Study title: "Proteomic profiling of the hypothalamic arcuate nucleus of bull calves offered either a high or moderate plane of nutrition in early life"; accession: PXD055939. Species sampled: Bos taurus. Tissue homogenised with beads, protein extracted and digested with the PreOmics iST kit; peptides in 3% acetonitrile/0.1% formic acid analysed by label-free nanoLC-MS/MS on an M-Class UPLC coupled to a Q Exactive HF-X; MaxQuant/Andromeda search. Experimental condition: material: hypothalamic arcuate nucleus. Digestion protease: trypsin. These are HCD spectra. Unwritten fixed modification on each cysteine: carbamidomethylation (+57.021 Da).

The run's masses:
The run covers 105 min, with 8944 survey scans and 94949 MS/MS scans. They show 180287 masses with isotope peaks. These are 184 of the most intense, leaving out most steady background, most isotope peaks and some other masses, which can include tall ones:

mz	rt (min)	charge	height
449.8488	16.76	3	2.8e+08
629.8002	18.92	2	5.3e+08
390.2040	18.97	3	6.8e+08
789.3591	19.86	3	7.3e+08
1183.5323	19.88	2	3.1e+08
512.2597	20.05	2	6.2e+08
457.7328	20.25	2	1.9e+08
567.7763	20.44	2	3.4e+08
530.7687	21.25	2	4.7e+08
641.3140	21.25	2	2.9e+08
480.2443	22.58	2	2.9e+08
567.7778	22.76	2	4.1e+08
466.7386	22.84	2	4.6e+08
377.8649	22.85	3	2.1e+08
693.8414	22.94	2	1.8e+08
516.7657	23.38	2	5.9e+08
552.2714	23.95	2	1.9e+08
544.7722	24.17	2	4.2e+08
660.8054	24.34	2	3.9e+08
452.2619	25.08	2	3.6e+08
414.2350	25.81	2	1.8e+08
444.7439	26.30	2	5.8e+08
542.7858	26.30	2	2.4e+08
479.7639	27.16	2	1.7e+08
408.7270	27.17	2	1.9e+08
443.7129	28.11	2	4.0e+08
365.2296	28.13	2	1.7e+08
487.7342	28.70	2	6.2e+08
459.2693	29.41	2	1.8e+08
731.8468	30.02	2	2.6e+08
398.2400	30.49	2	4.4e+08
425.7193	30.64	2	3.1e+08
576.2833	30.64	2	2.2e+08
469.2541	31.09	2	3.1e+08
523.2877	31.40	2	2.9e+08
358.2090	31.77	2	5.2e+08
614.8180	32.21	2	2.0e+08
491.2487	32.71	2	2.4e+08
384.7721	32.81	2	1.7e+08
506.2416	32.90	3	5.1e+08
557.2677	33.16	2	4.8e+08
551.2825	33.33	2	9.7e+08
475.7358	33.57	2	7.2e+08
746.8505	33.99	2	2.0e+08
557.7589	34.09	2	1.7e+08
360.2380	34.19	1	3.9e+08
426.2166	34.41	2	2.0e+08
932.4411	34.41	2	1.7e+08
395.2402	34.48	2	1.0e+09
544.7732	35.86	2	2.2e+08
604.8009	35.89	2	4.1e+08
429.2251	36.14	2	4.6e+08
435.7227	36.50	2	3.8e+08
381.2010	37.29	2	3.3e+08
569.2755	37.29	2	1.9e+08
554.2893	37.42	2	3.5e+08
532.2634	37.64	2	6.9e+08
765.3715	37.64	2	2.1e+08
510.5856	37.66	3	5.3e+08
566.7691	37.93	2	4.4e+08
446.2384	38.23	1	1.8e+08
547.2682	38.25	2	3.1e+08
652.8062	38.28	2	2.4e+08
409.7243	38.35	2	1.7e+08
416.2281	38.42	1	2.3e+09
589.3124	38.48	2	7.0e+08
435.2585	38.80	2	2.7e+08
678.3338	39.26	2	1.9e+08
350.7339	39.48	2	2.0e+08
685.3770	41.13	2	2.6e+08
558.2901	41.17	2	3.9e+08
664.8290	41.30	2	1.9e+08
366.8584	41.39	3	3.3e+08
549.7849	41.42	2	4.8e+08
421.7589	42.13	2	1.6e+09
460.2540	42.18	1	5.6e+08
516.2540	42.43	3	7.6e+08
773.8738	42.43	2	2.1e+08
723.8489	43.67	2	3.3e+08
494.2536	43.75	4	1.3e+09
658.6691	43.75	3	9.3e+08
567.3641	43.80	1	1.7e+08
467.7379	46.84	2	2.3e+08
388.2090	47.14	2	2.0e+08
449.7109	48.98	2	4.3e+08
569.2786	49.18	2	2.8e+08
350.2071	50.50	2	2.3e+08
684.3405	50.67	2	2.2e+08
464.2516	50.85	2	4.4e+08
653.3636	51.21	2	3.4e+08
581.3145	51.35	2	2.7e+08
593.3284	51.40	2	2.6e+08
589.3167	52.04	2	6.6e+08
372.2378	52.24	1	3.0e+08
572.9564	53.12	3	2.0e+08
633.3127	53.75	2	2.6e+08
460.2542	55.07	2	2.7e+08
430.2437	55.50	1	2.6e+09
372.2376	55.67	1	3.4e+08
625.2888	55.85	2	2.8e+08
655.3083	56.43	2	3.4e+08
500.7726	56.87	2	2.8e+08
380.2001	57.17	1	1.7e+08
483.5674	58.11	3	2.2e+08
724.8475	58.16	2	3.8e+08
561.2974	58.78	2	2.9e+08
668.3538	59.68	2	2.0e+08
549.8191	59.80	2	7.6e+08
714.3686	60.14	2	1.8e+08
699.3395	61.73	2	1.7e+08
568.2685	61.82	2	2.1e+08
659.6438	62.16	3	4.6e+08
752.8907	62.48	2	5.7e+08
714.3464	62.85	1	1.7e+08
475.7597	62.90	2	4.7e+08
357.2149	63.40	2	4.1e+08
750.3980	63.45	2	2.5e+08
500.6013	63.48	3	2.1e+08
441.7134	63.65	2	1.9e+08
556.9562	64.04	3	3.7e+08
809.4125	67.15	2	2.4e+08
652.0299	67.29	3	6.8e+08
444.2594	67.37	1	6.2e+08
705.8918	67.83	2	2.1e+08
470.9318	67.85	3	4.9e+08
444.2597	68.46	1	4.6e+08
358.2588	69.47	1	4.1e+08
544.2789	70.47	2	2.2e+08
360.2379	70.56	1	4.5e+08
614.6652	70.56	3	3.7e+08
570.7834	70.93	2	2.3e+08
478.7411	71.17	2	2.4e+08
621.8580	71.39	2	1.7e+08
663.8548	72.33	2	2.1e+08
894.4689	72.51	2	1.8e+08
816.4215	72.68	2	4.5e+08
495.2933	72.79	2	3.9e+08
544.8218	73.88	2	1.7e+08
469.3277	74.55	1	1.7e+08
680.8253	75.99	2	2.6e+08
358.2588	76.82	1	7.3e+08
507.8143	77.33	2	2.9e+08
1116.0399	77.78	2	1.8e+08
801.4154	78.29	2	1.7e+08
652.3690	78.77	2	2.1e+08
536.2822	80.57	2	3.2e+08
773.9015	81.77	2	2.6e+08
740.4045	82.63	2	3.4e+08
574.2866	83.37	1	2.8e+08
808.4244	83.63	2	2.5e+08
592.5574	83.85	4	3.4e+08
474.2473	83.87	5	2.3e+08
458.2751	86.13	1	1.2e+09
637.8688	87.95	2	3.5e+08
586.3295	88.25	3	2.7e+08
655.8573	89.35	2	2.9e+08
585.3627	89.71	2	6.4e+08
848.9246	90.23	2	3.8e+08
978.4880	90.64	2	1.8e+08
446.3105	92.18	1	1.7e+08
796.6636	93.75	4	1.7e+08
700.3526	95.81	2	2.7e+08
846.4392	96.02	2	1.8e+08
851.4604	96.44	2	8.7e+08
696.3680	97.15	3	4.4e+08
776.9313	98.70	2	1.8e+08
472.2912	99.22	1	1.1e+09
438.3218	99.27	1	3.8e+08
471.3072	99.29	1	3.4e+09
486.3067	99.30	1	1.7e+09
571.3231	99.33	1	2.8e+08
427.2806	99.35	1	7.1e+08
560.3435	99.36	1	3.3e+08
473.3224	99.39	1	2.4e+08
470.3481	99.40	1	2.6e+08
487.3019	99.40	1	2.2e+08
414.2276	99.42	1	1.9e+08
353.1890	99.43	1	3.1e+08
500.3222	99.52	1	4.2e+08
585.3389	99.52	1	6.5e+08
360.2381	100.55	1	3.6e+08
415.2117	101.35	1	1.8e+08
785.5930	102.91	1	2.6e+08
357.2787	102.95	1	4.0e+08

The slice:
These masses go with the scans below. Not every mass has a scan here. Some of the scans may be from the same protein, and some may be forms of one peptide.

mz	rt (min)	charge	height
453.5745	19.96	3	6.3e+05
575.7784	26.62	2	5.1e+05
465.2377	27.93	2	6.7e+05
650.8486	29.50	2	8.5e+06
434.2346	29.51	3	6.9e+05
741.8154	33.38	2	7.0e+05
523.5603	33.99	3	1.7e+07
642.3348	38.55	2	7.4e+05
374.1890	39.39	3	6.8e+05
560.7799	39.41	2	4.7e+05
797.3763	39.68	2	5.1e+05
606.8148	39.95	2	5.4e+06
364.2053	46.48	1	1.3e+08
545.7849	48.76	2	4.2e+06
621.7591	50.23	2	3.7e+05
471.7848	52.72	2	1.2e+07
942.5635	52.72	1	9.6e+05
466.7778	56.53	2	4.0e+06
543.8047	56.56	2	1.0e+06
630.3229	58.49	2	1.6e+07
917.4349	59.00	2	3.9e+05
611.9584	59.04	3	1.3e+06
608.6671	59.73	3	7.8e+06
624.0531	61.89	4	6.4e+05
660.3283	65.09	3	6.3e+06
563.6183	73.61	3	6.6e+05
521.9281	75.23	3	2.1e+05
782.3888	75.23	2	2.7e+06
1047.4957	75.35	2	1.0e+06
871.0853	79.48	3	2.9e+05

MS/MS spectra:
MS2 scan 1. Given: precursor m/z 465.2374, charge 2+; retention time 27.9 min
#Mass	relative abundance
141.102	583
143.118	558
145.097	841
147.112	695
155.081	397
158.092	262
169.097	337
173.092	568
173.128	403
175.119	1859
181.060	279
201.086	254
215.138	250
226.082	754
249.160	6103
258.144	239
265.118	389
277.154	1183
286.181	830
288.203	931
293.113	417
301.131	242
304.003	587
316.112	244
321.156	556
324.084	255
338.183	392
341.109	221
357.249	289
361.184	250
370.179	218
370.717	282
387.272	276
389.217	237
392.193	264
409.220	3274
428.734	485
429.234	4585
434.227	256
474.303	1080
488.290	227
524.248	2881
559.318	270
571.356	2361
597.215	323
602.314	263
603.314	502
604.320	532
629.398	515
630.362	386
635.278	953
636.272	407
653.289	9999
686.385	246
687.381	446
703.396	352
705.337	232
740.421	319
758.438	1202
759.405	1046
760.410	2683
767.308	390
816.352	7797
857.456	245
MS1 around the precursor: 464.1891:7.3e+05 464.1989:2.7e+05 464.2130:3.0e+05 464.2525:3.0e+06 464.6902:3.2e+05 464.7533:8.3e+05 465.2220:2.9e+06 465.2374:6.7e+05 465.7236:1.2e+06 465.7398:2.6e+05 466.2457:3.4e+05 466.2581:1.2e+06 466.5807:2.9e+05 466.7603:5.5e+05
Ranking:
1. ENDPSVLR (prob. 0.90)
What each peak is:
571.356  y5
175.119  y1
474.303  y4
288.203  y2
286.181  y5++
226.082  b2-H2O
387.272  y3
158.092  y1-NH3
686.385  y6
341.109  b3-H2O

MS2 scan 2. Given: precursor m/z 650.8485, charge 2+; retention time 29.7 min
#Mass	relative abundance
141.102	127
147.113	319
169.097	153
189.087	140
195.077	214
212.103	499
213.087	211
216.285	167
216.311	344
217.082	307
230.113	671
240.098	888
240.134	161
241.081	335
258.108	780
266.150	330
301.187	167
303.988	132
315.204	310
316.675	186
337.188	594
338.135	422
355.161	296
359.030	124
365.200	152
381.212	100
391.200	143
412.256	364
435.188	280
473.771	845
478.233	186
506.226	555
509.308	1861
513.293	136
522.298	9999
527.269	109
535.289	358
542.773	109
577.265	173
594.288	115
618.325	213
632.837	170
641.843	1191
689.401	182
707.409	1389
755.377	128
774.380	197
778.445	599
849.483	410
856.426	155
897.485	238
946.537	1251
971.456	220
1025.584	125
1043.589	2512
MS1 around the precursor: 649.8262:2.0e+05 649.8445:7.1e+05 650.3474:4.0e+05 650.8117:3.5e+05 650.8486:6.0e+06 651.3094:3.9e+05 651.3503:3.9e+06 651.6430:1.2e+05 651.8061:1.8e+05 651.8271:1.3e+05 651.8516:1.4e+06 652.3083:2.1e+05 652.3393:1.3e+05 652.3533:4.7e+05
Ranking:
1. QEPPAAPTPPPAK (prob. 0.99)
What each peak is:
522.298  y11++
1043.589  y11
509.308  y5
707.409  y7
946.537  y10
641.843  parent-H2O++
240.098  b2-H2O
473.771  y10++
258.108  b2
230.113  a2
778.445  y8
337.188  int. PPAA
506.226  b5-NH3
338.135  b3-NH3
849.483  y9
412.256  y4
535.289  int. PPAAPT
241.081  b2-NH3
266.150  int. PPA
147.113  y1
315.204  y3
355.161  b3
435.188  b4-NH3
774.380  b8-H2O
689.401  y7-H2O
577.265  b6-NH3
240.134  int. PAA
169.097  int. PA
513.293  y11-H2O++
141.102  int. PA-CO
1025.584  y11-H2O
594.288  b6
381.212  y8-NH3++

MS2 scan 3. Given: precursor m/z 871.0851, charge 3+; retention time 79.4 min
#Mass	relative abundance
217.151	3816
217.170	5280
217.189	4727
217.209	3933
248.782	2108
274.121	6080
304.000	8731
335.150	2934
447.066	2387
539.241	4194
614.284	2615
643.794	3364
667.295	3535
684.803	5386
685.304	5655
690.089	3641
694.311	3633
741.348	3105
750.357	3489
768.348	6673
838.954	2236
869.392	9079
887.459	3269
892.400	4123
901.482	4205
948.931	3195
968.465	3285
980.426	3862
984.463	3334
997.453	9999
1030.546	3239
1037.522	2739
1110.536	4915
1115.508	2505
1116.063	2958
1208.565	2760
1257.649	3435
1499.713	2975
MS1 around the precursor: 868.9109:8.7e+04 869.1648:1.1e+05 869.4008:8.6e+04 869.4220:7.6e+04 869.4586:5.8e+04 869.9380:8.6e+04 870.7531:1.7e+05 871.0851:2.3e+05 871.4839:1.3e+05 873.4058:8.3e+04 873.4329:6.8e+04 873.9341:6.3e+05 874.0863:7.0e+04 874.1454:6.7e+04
Ranking:
1. AAMGAGISHM(ox)NDLTIIQTTQGFCR isolated at M+2 (prob. 0.80)
2. AAM(ox)GAGISHMNDLTIIQTTQGFCR isolated at M+2 (prob. 0.10)
The doubt is over which residue is modified.
What each peak is (best match):
997.453  y8
869.392  y7
768.348  y6
274.121  b3
685.304  b14-NH3++
684.803  b14-H2O++
1110.536  y9
539.241  y4
980.426  y8-NH3
667.295  y5
750.357  b15++
741.348  b15-H2O++
1499.713  b15
335.150  y2

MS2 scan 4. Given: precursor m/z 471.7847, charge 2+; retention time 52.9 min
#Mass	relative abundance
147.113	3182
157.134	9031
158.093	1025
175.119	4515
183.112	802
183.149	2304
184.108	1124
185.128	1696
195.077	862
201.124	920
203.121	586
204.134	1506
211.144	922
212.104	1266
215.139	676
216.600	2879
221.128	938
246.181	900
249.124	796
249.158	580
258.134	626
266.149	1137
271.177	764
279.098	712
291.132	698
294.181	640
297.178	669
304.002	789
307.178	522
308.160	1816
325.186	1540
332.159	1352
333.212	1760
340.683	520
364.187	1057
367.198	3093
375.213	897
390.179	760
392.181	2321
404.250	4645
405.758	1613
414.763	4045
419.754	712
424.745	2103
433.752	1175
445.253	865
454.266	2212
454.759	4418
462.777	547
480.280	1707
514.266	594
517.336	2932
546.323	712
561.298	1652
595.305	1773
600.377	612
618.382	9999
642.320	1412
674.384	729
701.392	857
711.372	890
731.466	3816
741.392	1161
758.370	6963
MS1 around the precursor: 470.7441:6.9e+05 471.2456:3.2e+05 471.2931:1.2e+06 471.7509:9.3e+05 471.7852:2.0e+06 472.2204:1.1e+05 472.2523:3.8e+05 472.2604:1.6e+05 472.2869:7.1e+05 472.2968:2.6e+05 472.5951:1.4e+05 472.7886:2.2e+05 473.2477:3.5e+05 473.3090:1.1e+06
Ranking:
1. NPLTLASVK (prob. 0.99)
What each peak is:
618.382  y6
404.250  y4
414.763  y8++
731.466  y7
147.113  y1
517.336  y5
308.160  b3-NH3
333.212  y3
405.758  y8-H2O++
325.186  b3
212.104  b2
184.108  a2
246.181  y2
195.077  b2-NH3
600.377  y6-H2O
462.777  parent-H2O++
307.178  b3-H2O
Further peaks fit a co-eluting peptide: AIYDIYGK (2+), giving b2 185.128, y2 204.134, y3 367.198, y4 480.280, y5 595.305, y6 758.370

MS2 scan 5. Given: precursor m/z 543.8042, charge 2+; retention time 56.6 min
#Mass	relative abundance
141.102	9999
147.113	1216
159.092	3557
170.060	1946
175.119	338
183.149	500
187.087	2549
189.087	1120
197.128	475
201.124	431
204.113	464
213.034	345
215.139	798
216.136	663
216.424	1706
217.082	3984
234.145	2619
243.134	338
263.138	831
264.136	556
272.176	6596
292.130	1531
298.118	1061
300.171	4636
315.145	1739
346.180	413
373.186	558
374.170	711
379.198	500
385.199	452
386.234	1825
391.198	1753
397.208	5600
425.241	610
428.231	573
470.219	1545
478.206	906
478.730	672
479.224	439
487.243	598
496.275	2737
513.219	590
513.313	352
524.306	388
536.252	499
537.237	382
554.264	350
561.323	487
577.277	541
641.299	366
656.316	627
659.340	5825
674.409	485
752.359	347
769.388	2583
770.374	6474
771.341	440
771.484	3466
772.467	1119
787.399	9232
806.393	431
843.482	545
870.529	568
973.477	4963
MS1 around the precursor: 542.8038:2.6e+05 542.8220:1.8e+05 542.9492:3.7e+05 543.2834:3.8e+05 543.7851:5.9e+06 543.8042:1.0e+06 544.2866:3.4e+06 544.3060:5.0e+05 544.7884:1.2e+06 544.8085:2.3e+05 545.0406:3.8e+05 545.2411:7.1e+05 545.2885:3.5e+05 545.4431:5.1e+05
Ranking:
1. SEVPLVDVTK (prob. 0.60)
What each peak is:
217.082  b2
386.234  y7++
147.113  y1
189.087  a2
870.529  y8
561.323  y5
674.409  y6
Further peaks fit a co-eluting peptide: IWQYVYSK (2+), giving y2 234.145, b2 300.171, y3 397.208, b3 428.231, y4 496.275, y5 659.340, y6 787.399, y7 973.477

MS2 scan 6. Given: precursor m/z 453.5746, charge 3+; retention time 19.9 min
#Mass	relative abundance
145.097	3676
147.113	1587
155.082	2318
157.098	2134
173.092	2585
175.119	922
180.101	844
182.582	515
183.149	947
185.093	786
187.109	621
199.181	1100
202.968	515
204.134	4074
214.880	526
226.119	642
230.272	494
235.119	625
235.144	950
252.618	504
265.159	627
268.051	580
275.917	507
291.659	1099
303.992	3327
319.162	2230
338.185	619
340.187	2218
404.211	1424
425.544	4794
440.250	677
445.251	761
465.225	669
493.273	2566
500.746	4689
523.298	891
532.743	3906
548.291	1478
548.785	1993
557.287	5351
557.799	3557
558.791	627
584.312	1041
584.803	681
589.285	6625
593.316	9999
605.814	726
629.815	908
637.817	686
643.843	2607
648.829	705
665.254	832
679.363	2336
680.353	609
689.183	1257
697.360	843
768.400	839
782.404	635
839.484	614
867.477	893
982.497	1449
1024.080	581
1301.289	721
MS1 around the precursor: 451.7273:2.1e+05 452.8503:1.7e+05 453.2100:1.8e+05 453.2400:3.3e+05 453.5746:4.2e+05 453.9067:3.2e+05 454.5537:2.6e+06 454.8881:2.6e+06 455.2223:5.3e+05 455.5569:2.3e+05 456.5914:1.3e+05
Ranking:
1. ATAETRAPAAVDGK isolated at M+1 (prob. 0.99)
What each peak is:
593.316  y12++
204.134  y2
145.097  a2
557.799  y11++
643.843  y13++
173.092  b2
493.273  y10++
679.363  parent++
155.082  b2-H2O
319.162  y3
147.113  y1
584.312  y12-H2O++
867.477  y9-NH3
584.803  y12-NH3++
226.119  b3-H2O
187.109  y2-NH3

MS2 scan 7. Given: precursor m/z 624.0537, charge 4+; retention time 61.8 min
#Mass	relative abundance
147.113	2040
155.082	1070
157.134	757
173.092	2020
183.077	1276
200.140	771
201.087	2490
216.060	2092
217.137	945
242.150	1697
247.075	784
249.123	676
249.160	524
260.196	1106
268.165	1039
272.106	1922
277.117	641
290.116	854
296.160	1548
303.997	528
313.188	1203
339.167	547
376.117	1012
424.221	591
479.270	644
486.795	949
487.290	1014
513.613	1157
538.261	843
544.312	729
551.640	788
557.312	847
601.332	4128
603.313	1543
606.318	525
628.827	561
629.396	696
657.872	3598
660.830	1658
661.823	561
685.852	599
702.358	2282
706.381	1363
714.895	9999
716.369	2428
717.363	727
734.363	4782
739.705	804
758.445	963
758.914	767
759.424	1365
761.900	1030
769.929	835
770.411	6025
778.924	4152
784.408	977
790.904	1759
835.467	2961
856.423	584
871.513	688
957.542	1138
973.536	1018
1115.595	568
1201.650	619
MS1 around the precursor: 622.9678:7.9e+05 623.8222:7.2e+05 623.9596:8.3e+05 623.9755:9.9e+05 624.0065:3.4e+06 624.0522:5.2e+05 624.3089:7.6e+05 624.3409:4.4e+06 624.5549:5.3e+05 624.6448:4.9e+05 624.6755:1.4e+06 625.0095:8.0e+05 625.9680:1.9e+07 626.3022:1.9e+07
Ranking:
1. FEISHIRDLTTGYDDNEPDKK (prob. 0.60)
What each peak is:
147.113  y1
487.290  y4
739.705  y19+++
249.123  a2
277.117  b2
685.852  b12++

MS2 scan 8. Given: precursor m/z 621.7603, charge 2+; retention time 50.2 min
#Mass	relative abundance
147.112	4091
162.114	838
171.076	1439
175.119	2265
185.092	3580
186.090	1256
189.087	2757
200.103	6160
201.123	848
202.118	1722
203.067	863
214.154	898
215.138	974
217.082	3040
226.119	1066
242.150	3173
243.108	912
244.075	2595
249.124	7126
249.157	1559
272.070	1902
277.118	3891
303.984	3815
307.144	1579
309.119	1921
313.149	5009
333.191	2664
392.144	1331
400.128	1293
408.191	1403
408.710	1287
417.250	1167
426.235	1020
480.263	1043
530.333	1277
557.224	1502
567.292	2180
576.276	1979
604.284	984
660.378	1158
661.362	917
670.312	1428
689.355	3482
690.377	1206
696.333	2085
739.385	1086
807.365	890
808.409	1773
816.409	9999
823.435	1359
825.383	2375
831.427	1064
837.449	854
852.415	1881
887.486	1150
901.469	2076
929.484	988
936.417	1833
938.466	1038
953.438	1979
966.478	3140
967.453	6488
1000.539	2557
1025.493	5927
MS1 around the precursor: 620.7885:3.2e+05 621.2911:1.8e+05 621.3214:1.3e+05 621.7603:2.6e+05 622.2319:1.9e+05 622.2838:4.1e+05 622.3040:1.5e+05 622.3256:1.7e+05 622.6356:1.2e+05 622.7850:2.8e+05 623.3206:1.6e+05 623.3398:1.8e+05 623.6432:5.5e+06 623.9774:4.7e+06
Ranking:
1. ECQEESFWK (prob. 0.99)
What each peak is:
147.112  y1
333.191  y2
825.383  y6
567.292  y4
696.333  y5
953.438  y7
272.070  b2-H2O
936.417  y7-NH3
400.128  b3-H2O
480.263  y3
807.365  y6-H2O
Further peaks fit a co-eluting peptide: FEDYLNAESR (2+), giving y1 175.119, b2 277.118, b3 392.144, y5 576.276, y6 689.355, y7 852.415, y8 967.453

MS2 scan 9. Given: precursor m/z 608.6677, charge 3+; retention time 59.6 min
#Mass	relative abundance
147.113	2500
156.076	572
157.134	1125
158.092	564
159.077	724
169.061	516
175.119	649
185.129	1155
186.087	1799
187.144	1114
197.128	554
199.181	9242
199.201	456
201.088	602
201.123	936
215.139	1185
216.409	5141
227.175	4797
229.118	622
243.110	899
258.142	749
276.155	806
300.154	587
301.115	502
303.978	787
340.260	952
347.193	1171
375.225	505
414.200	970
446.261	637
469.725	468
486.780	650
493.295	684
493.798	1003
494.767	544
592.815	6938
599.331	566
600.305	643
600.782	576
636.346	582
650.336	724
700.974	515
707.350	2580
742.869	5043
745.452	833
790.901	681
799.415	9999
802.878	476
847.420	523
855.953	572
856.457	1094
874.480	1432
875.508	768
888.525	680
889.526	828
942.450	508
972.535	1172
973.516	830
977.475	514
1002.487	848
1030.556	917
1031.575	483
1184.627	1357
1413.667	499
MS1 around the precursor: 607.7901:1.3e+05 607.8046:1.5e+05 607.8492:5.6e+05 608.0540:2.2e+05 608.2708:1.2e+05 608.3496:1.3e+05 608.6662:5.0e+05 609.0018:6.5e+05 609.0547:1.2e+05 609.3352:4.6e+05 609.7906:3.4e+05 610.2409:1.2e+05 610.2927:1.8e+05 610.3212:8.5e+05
Ranking:
1. IILANDPDADRLAVAEK (prob. 0.99)
What each peak is:
799.415  y15++
199.181  a2
592.815  y11++
742.869  y14++
227.175  b2
707.350  y13++
147.113  y1
186.087  int. AN
1184.627  y11
972.535  y9
347.193  y3
185.129  int. LA
157.134  int. LA-CO
856.457  y16++ isotope
414.200  int. LAND
340.260  b3
276.155  y2
258.142  y2-H2O
650.336  y12++
790.901  y15-NH3++
486.780  y9++
446.261  y4
201.088  int. AE
300.154  int. VAE
855.953  y16++
158.092  int. AN-CO
301.115  int. AND

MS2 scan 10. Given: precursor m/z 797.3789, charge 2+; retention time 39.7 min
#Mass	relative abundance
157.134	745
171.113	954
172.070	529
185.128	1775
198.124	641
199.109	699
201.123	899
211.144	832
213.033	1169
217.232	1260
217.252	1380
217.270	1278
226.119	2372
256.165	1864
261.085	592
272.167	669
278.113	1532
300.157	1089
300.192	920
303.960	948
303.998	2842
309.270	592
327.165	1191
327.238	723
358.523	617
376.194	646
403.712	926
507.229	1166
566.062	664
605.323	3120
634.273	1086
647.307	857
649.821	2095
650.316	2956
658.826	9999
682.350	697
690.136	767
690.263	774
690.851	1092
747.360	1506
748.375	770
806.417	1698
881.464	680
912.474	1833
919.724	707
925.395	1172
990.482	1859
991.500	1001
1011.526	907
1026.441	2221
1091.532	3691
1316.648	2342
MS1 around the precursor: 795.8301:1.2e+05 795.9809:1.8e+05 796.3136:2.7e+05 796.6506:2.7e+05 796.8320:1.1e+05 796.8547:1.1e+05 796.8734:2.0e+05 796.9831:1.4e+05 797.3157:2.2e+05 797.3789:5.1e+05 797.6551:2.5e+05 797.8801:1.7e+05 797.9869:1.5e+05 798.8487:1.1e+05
Ranking:
1. YNPQTGSVLEEGSGR (prob. 0.90)
What each peak is:
658.826  y13++
1091.532  y11
650.316  y13-NH3++
1316.648  y13
649.821  y13-H2O++
990.482  y10
278.113  b2
747.360  y7
327.165  int. PQT
634.273  y6
300.192  int. SVL
376.194  y4
261.085  b2-NH3

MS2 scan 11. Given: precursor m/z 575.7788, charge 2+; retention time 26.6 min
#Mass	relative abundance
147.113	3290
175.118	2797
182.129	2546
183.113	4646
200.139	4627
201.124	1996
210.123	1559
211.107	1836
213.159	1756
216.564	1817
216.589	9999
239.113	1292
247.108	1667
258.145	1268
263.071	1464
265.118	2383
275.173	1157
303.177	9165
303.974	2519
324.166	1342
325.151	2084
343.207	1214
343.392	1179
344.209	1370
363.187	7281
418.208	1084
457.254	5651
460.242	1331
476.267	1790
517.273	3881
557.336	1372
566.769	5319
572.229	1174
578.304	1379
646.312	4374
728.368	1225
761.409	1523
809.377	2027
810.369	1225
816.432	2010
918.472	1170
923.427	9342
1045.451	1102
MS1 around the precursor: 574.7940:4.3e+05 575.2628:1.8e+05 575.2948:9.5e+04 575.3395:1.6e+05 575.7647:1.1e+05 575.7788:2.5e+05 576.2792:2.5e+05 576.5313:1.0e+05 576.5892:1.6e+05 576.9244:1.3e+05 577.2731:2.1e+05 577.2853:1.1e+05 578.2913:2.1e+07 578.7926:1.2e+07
Ranking:
1. QVNYEVDQR (prob. 0.99)
What each peak is:
923.427  y7
303.177  y2
566.769  parent-H2O++
200.139  a2
646.312  y5
517.273  y4
175.118  y1
325.151  b3-NH3
809.377  y6
211.107  b2-NH3
210.123  b2-H2O
324.166  b3-H2O
418.208  y3

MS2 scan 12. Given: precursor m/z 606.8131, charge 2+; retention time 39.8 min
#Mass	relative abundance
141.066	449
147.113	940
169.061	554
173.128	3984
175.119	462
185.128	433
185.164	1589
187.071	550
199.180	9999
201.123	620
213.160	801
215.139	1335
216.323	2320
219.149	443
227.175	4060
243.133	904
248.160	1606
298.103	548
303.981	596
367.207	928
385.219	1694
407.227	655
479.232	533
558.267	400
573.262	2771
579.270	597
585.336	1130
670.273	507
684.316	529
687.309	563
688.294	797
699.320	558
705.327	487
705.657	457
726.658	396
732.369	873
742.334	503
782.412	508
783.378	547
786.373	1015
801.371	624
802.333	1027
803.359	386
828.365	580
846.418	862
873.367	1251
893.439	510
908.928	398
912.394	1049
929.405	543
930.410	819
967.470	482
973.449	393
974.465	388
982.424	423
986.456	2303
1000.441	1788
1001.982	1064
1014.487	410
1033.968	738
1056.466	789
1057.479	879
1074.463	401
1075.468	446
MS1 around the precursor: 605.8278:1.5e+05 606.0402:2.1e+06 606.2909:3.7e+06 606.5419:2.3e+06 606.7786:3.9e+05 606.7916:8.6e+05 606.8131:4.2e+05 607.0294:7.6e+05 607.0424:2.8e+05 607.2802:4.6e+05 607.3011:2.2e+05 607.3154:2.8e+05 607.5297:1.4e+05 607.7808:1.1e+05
Ranking:
1. IILANDPDADR (prob. 0.99)
What each peak is:
199.180  a2
227.175  b2
573.262  y5
986.456  y9
873.367  y8
802.333  y7
688.294  y6
670.273  y6-H2O
175.119  y1
Further peaks fit a co-eluting peptide: LLEGEESRLESGM(ox)QNM(ox)SIHTK (4+), giving y1 147.113, y2 248.160, y3 385.219, y5 585.336, y6 732.369, y7 846.418

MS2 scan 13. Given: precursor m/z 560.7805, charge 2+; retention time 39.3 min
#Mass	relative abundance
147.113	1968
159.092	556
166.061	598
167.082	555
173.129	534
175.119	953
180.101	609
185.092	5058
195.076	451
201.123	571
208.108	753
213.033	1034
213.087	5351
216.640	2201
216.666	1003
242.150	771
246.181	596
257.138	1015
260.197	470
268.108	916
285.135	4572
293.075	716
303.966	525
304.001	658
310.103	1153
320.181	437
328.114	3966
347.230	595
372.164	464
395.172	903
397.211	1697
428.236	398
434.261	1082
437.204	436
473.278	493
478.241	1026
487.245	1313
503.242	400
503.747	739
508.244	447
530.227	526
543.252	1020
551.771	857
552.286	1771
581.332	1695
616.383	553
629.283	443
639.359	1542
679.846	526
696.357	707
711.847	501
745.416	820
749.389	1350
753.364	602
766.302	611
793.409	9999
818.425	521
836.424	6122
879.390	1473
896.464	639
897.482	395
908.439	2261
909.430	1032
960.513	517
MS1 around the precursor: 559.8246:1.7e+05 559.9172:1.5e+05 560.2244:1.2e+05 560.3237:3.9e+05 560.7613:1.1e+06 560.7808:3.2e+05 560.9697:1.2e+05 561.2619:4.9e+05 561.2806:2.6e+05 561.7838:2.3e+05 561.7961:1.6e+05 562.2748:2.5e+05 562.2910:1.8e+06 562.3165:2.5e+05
Ranking:
1. FHSFEGQLR (prob. 0.98)
What each peak is:
836.424  y7
285.135  b2
749.389  y6
487.245  y8++
478.241  y8-H2O++
257.138  a2
175.119  y1
551.771  parent-H2O++
818.425  y7-H2O
473.278  y4
372.164  b3

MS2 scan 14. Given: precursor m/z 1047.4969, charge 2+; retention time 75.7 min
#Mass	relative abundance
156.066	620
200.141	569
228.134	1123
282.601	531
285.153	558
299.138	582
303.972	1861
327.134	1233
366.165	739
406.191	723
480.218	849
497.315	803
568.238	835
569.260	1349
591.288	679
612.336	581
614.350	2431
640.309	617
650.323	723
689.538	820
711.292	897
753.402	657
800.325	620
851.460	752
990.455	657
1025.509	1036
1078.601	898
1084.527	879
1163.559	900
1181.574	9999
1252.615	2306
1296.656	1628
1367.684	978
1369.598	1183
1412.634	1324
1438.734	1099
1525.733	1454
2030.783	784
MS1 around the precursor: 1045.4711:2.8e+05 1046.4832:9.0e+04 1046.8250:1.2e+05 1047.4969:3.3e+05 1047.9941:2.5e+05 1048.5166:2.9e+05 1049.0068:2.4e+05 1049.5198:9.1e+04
Ranking:
1. YYLELCAPPGNSDPEQLK (prob. 0.90)
What each peak is:
1181.574  y11
614.350  y5
1252.615  y12
1525.733  y14
569.260  b4
1412.634  y13
327.134  b2
1163.559  y11-H2O
1084.527  y10
568.238  int. PPGNSD
591.288  y11++
299.138  a2

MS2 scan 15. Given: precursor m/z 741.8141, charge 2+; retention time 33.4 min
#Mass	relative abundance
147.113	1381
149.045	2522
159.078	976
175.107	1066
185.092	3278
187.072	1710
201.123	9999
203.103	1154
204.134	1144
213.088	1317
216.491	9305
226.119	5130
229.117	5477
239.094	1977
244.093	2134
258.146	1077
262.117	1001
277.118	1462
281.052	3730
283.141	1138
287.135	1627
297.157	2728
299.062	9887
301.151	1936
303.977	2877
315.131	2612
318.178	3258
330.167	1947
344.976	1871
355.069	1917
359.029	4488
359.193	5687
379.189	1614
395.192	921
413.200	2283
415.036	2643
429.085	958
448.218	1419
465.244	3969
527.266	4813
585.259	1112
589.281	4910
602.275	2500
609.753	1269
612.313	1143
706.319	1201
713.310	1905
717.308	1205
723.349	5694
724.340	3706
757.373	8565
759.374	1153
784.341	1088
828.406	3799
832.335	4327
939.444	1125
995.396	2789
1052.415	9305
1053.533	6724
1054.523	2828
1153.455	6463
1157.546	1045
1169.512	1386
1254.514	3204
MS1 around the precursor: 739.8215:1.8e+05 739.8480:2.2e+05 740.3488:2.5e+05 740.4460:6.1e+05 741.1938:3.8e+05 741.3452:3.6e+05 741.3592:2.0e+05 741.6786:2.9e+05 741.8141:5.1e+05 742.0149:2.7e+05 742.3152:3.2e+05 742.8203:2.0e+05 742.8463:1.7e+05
Ranking:
1. DLTTGYDDNEPDK (prob. 0.99)
What each peak is:
201.123  a2
1052.415  y9
1153.455  y10
359.193  y3
229.117  b2
832.335  y7
1254.514  y11
995.396  b9
602.275  y5
413.200  b4-H2O
330.167  b3
147.113  y1
717.308  y6
585.259  y5-NH3
Further peaks fit a co-eluting peptide: GEGAPDAATEQAAPQAPAPSEEK (3+), giving b2 187.072, b3 244.093, b4 315.131, y5 589.281, y7 757.373, y8 828.406, b13 1169.512

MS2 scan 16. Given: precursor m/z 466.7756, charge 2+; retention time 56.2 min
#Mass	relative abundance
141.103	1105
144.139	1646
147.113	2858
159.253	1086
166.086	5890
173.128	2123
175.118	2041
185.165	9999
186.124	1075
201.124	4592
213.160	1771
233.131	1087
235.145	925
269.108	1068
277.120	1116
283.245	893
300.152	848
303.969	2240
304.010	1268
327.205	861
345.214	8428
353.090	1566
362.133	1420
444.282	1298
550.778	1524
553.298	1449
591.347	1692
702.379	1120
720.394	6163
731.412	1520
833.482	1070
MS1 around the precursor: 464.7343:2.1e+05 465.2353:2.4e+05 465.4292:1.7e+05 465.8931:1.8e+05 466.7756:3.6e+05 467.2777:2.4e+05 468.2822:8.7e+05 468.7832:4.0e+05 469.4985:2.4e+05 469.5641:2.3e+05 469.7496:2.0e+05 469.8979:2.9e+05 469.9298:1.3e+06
Ranking:
1. VIEFVPTK (prob. 0.99)
What each peak is:
185.165  a2
345.214  y3
720.394  y6
147.113  y1
213.160  b2
591.347  y5
444.282  y4
702.379  y6-H2O
277.120  int. EF
833.482  y7
327.205  y3-H2O

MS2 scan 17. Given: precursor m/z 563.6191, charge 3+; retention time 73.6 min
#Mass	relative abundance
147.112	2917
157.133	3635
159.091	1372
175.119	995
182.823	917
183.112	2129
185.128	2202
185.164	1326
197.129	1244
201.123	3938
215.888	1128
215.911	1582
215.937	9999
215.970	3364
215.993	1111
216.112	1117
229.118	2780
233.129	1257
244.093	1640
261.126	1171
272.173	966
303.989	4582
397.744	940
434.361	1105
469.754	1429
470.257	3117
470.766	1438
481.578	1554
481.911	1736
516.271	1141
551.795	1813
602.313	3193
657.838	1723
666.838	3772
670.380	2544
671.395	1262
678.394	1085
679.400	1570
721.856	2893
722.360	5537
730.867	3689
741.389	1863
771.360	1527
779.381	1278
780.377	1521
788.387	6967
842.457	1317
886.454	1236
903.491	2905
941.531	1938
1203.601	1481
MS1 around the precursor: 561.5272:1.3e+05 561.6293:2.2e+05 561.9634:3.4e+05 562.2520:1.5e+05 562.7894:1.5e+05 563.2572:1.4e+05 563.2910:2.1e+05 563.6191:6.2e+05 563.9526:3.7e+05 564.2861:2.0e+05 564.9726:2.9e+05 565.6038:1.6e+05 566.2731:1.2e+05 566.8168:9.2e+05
Ranking:
1. LDQETAQWLRWDK (prob. 0.99)
What each peak is:
788.387  y12++
722.360  y11-NH3++
201.123  a2
666.838  y10++
730.867  y11++
602.313  y9++
147.112  y1
903.491  y6
721.856  y11-H2O++
229.118  b2
551.795  y8++
657.838  y10-H2O++
244.093  int. DQ
159.091  imm W
779.381  y12-H2O++
886.454  y6-NH3
516.271  y7++

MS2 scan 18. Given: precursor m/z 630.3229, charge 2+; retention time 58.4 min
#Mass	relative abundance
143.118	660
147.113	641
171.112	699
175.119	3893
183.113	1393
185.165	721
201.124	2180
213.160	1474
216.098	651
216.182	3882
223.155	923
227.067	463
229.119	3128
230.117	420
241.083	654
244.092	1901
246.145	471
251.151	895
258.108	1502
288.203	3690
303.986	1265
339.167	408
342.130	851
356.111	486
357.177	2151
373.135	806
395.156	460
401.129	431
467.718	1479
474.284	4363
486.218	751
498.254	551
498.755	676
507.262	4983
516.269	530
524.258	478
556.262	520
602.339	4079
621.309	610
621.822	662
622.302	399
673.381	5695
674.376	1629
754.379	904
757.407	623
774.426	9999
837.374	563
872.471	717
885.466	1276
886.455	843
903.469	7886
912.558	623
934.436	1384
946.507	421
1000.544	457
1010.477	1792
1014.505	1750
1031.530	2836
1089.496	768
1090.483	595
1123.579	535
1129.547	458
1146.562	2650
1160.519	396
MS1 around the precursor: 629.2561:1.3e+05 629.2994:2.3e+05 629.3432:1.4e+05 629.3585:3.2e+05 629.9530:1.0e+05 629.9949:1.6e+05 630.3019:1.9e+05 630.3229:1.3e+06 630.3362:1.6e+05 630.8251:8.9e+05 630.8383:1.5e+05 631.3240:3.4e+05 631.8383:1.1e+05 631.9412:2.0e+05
Relative to scan 17, this peptide measures about 429.20 Da lighter. The peaks in common include that scan's b2. Shifted by that mass, divided by the ion's charge: scan 17's y6 to 474.284 (y3 here), y11++ to 516.269 (y8++ here).
Ranking:
1. LDQETAQWLR (prob. 0.99)
What each peak is:
774.426  y6
903.469  y7
673.381  y5
507.262  y8-H2O++
474.284  y3
602.339  y4
175.119  y1
288.203  y2
229.119  b2
1031.530  y8
1146.562  y9
201.124  a2
357.177  b3
244.092  int. DQ
1014.505  y8-NH3
258.108  int. QE
885.466  y7-H2O
886.455  y7-NH3
373.135  int. DQE
486.218  b4
216.098  int. DQ-CO
757.407  y6-NH3
621.309  parent-H2O++
516.269  y8++
339.167  b3-H2O

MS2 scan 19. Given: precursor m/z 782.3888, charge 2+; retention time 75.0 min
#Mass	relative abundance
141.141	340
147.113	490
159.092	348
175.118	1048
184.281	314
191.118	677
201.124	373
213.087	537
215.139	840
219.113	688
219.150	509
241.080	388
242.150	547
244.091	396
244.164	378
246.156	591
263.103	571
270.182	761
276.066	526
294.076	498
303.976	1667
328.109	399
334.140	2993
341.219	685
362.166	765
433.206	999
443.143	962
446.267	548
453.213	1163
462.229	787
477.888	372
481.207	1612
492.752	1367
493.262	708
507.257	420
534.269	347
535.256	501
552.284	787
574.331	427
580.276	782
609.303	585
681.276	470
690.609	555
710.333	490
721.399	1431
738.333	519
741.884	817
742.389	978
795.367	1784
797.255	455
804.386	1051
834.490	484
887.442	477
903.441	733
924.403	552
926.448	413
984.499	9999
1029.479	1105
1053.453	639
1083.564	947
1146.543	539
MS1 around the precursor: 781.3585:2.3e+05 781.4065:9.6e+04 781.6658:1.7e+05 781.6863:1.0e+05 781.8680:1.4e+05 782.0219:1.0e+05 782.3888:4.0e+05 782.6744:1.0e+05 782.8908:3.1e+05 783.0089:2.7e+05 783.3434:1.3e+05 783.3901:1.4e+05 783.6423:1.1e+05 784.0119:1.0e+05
Ranking:
1. AFDFVPPEAVSEQK (prob. 0.99)
What each peak is:
984.499  y9
334.140  b3
481.207  b4
492.752  y9++
453.213  a4
1083.564  y10
552.284  a5
580.276  b5
219.113  b2
191.118  a2
147.113  y1
887.442  y8
Further peaks fit a co-eluting peptide: AFVHWYVGEGM(ox)EEGEFSEAR (3+), giving y1 175.118, y2 246.156, y4 462.229, y7 795.367, b6 804.386, y8 924.403, y9 1053.453, b10 1146.543

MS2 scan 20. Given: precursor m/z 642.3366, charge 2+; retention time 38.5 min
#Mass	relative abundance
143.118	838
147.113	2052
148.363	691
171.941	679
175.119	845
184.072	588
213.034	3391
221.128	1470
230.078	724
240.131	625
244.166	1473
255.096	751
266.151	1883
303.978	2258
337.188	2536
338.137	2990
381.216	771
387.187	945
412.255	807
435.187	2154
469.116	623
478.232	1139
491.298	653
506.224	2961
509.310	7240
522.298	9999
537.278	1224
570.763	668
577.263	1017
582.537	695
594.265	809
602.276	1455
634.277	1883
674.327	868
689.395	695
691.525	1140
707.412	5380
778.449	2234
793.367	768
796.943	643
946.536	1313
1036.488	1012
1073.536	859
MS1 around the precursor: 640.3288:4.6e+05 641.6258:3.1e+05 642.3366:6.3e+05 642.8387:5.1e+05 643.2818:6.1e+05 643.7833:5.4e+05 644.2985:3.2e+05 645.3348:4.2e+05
Compared with scan 2, the neutral mass is about 17.02 Da lighter. The peaks in common include that scan's y1, y4, y5, y7, y8, y10 and y11++. Shifted by that mass: scan 2's b3 to 338.137, b6 to 577.263.
Ranking:
1. (pyro)-QEPPAAPTPPPAK (prob. 0.99)
What each peak is:
522.298  y11++
509.310  y5
707.412  y7
338.137  b3
506.224  b5
337.188  int. PPAA
778.449  y8
435.187  b4
147.113  y1
266.151  int. PPA
946.536  y10
478.232  a5
577.263  b6
412.255  y4
381.216  y8-NH3++
689.395  y7-H2O

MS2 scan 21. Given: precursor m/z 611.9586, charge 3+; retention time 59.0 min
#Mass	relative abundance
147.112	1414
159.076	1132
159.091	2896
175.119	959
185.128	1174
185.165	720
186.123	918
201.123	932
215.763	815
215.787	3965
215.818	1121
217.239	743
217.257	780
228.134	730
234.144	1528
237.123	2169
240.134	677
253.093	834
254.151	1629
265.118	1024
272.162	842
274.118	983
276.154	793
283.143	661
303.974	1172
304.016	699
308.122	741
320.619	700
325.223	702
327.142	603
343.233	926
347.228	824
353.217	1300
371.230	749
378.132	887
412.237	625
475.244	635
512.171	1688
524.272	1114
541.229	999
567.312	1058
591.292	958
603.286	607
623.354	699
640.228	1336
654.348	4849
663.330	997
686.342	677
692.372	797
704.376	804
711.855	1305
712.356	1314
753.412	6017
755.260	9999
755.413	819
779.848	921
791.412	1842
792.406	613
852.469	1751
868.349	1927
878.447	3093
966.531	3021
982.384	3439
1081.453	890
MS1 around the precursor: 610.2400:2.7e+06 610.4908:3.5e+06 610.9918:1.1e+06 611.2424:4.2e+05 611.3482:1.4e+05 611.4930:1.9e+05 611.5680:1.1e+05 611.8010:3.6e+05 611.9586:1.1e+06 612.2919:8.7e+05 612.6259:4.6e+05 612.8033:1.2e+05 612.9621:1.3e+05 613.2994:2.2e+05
Ranking:
1. HDSGDQDINVVSGYISK (prob. 0.99)
What each peak is:
755.260  b7
753.412  y7
654.348  y6
982.384  b9
966.531  y9
868.349  b8
852.469  y8
512.171  b5
234.144  y2
147.112  y1
640.228  b6
567.312  y5
541.229  b10++
201.123  int. IS
1081.453  b10
378.132  b7++
253.093  b2
347.228  y3
308.122  int. SGY
228.134  int. IN
320.619  b6++
475.244  y9-NH3++

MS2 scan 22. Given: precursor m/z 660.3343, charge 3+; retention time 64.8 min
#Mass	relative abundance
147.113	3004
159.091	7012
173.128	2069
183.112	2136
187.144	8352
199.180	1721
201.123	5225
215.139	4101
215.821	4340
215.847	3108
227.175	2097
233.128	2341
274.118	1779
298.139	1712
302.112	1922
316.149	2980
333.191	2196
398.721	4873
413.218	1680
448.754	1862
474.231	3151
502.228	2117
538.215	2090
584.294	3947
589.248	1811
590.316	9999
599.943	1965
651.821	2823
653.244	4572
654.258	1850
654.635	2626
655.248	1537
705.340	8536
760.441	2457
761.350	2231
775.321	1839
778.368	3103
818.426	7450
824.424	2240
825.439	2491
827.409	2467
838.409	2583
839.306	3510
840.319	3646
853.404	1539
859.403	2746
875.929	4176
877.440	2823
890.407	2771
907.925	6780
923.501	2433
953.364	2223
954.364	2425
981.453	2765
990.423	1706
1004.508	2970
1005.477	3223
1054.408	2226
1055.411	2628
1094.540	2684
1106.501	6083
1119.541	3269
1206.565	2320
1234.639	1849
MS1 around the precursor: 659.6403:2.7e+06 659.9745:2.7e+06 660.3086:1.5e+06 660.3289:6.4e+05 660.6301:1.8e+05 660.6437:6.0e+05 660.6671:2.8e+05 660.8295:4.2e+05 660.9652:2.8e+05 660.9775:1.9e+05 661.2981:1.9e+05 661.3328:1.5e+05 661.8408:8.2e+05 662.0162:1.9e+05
Ranking:
1. EVPAGQYPFIVTSDDGRK (prob. 0.90)
What each peak is:
907.925  b17-H2O++
201.123  a2
875.929  y16++
584.294  y16+++
778.368  y7
147.113  y1
877.440  y8
827.409  y15++
761.350  y7-NH3
1234.639  y11

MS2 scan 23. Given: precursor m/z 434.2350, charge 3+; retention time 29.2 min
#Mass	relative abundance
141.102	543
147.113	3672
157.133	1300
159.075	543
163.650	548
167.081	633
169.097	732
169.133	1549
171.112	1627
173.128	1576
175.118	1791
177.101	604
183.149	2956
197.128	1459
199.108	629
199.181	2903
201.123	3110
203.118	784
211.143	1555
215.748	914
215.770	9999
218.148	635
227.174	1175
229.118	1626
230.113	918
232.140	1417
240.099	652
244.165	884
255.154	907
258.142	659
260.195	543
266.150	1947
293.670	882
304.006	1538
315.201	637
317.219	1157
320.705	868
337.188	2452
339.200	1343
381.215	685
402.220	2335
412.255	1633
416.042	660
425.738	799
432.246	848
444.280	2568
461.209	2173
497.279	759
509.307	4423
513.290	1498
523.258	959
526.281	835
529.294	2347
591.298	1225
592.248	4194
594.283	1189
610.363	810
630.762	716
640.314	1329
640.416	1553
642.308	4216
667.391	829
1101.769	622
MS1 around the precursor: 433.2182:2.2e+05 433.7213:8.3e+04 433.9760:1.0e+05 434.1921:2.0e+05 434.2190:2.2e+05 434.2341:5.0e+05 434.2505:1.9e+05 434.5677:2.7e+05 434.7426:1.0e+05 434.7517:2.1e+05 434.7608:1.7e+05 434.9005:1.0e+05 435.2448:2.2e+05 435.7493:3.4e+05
Same neutral mass as scan 2, in a different charge state. Recurring here: scan 2's b6, y1, y3, y4 and y5.
Ranking:
1. QEPPAAPTPPPAK (prob. 0.99)
What each peak is:
509.307  y5
147.113  y1
201.123  y2-NH3
337.188  int. PPAA
266.150  int. PPA
412.255  y4
513.290  y11-H2O++
594.283  b6
523.258  b5
230.113  a2
255.154  y5++
610.363  y6
381.215  y8-NH3++
240.099  b2-H2O
315.201  y3
218.148  y2

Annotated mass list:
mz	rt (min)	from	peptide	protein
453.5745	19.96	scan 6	ATAETRAPAAVDGK isolated at M+1	CEND1
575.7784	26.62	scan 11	QVNYEVDQR	ACACA
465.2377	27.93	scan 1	ENDPSVLR	ACACA
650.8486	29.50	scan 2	QEPPAAPTPPPAK	CEND1
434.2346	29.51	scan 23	QEPPAAPTPPPAK	CEND1
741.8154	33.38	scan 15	DLTTGYDDNEPDK	PGM2
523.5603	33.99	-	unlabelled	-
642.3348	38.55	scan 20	(pyro)-QEPPAAPTPPPAK	CEND1
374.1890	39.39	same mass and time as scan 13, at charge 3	FHSFEGQLR	OCIAD2
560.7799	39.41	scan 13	FHSFEGQLR	OCIAD2
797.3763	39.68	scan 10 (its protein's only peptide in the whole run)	YNPQTGSVLEEGSGR	GYG2 (rests on one peptide)
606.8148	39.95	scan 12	IILANDPDADR	PGM2
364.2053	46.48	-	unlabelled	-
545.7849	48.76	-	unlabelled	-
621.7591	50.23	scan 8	ECQEESFWK	OCIAD2
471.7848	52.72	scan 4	NPLTLASVK	PGM2
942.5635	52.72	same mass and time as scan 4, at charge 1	NPLTLASVK	PGM2
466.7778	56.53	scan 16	VIEFVPTK	ACACA
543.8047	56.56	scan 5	SEVPLVDVTK (uncertain)	MYO1B, if the peptide is right
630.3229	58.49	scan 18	LDQETAQWLR	PGM2
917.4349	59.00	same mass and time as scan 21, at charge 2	HDSGDQDINVVSGYISK	NT5E
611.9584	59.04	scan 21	HDSGDQDINVVSGYISK	NT5E
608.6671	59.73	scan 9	IILANDPDADRLAVAEK	PGM2
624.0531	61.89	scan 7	FEISHIRDLTTGYDDNEPDKK (uncertain)	PGM2, if the peptide is right
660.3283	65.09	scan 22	EVPAGQYPFIVTSDDGRK	NT5E
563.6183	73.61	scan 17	LDQETAQWLRWDK	PGM2
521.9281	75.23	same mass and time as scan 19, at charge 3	AFDFVPPEAVSEQK	PGM2
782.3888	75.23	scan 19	AFDFVPPEAVSEQK	PGM2
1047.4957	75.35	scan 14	YYLELCAPPGNSDPEQLK	PGM2
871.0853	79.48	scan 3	AAMGAGISHM(ox)NDLTIIQTTQGFCR isolated at M+2 (site uncertain)	PGM2

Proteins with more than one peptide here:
- Scans 1, 11 and 16: 3 peptides of Acetyl-CoA carboxylase 1 (ACACA, Q9TTS3). These scans cover residues 748-755, 1339-1347 and 1922-1929 of its 2346 residues.
- Scans 2, 6, 20 and 23: 2 peptides of Cell cycle exit and neuronal differentiation 1 (CEND1, Q08DC9). These scans cover residues 17-30 and 46-58 of its 146 residues.
- Scans 3, 4, 9, 12, 14, 15, 17, 18 and 19: 9 peptides of PGM2 protein (PGM2, A6QQ11). These scans cover residues 30-51, 79-102, 284-297, 332-348, 535-547 and 583-600 of its 627 residues. Scan 7 may belong here too.
- Scans 8 and 13: 2 peptides of OCIA domain-containing protein 2 (OCIAD2, Q3SYY7). These scans cover residues 45-53 and 110-118 of its 154 residues.
- Scans 21 and 22: 2 peptides of 5'-nucleotidase (NT5E, Q05927). These scans cover residues 257-274 and 518-534 of its 574 residues.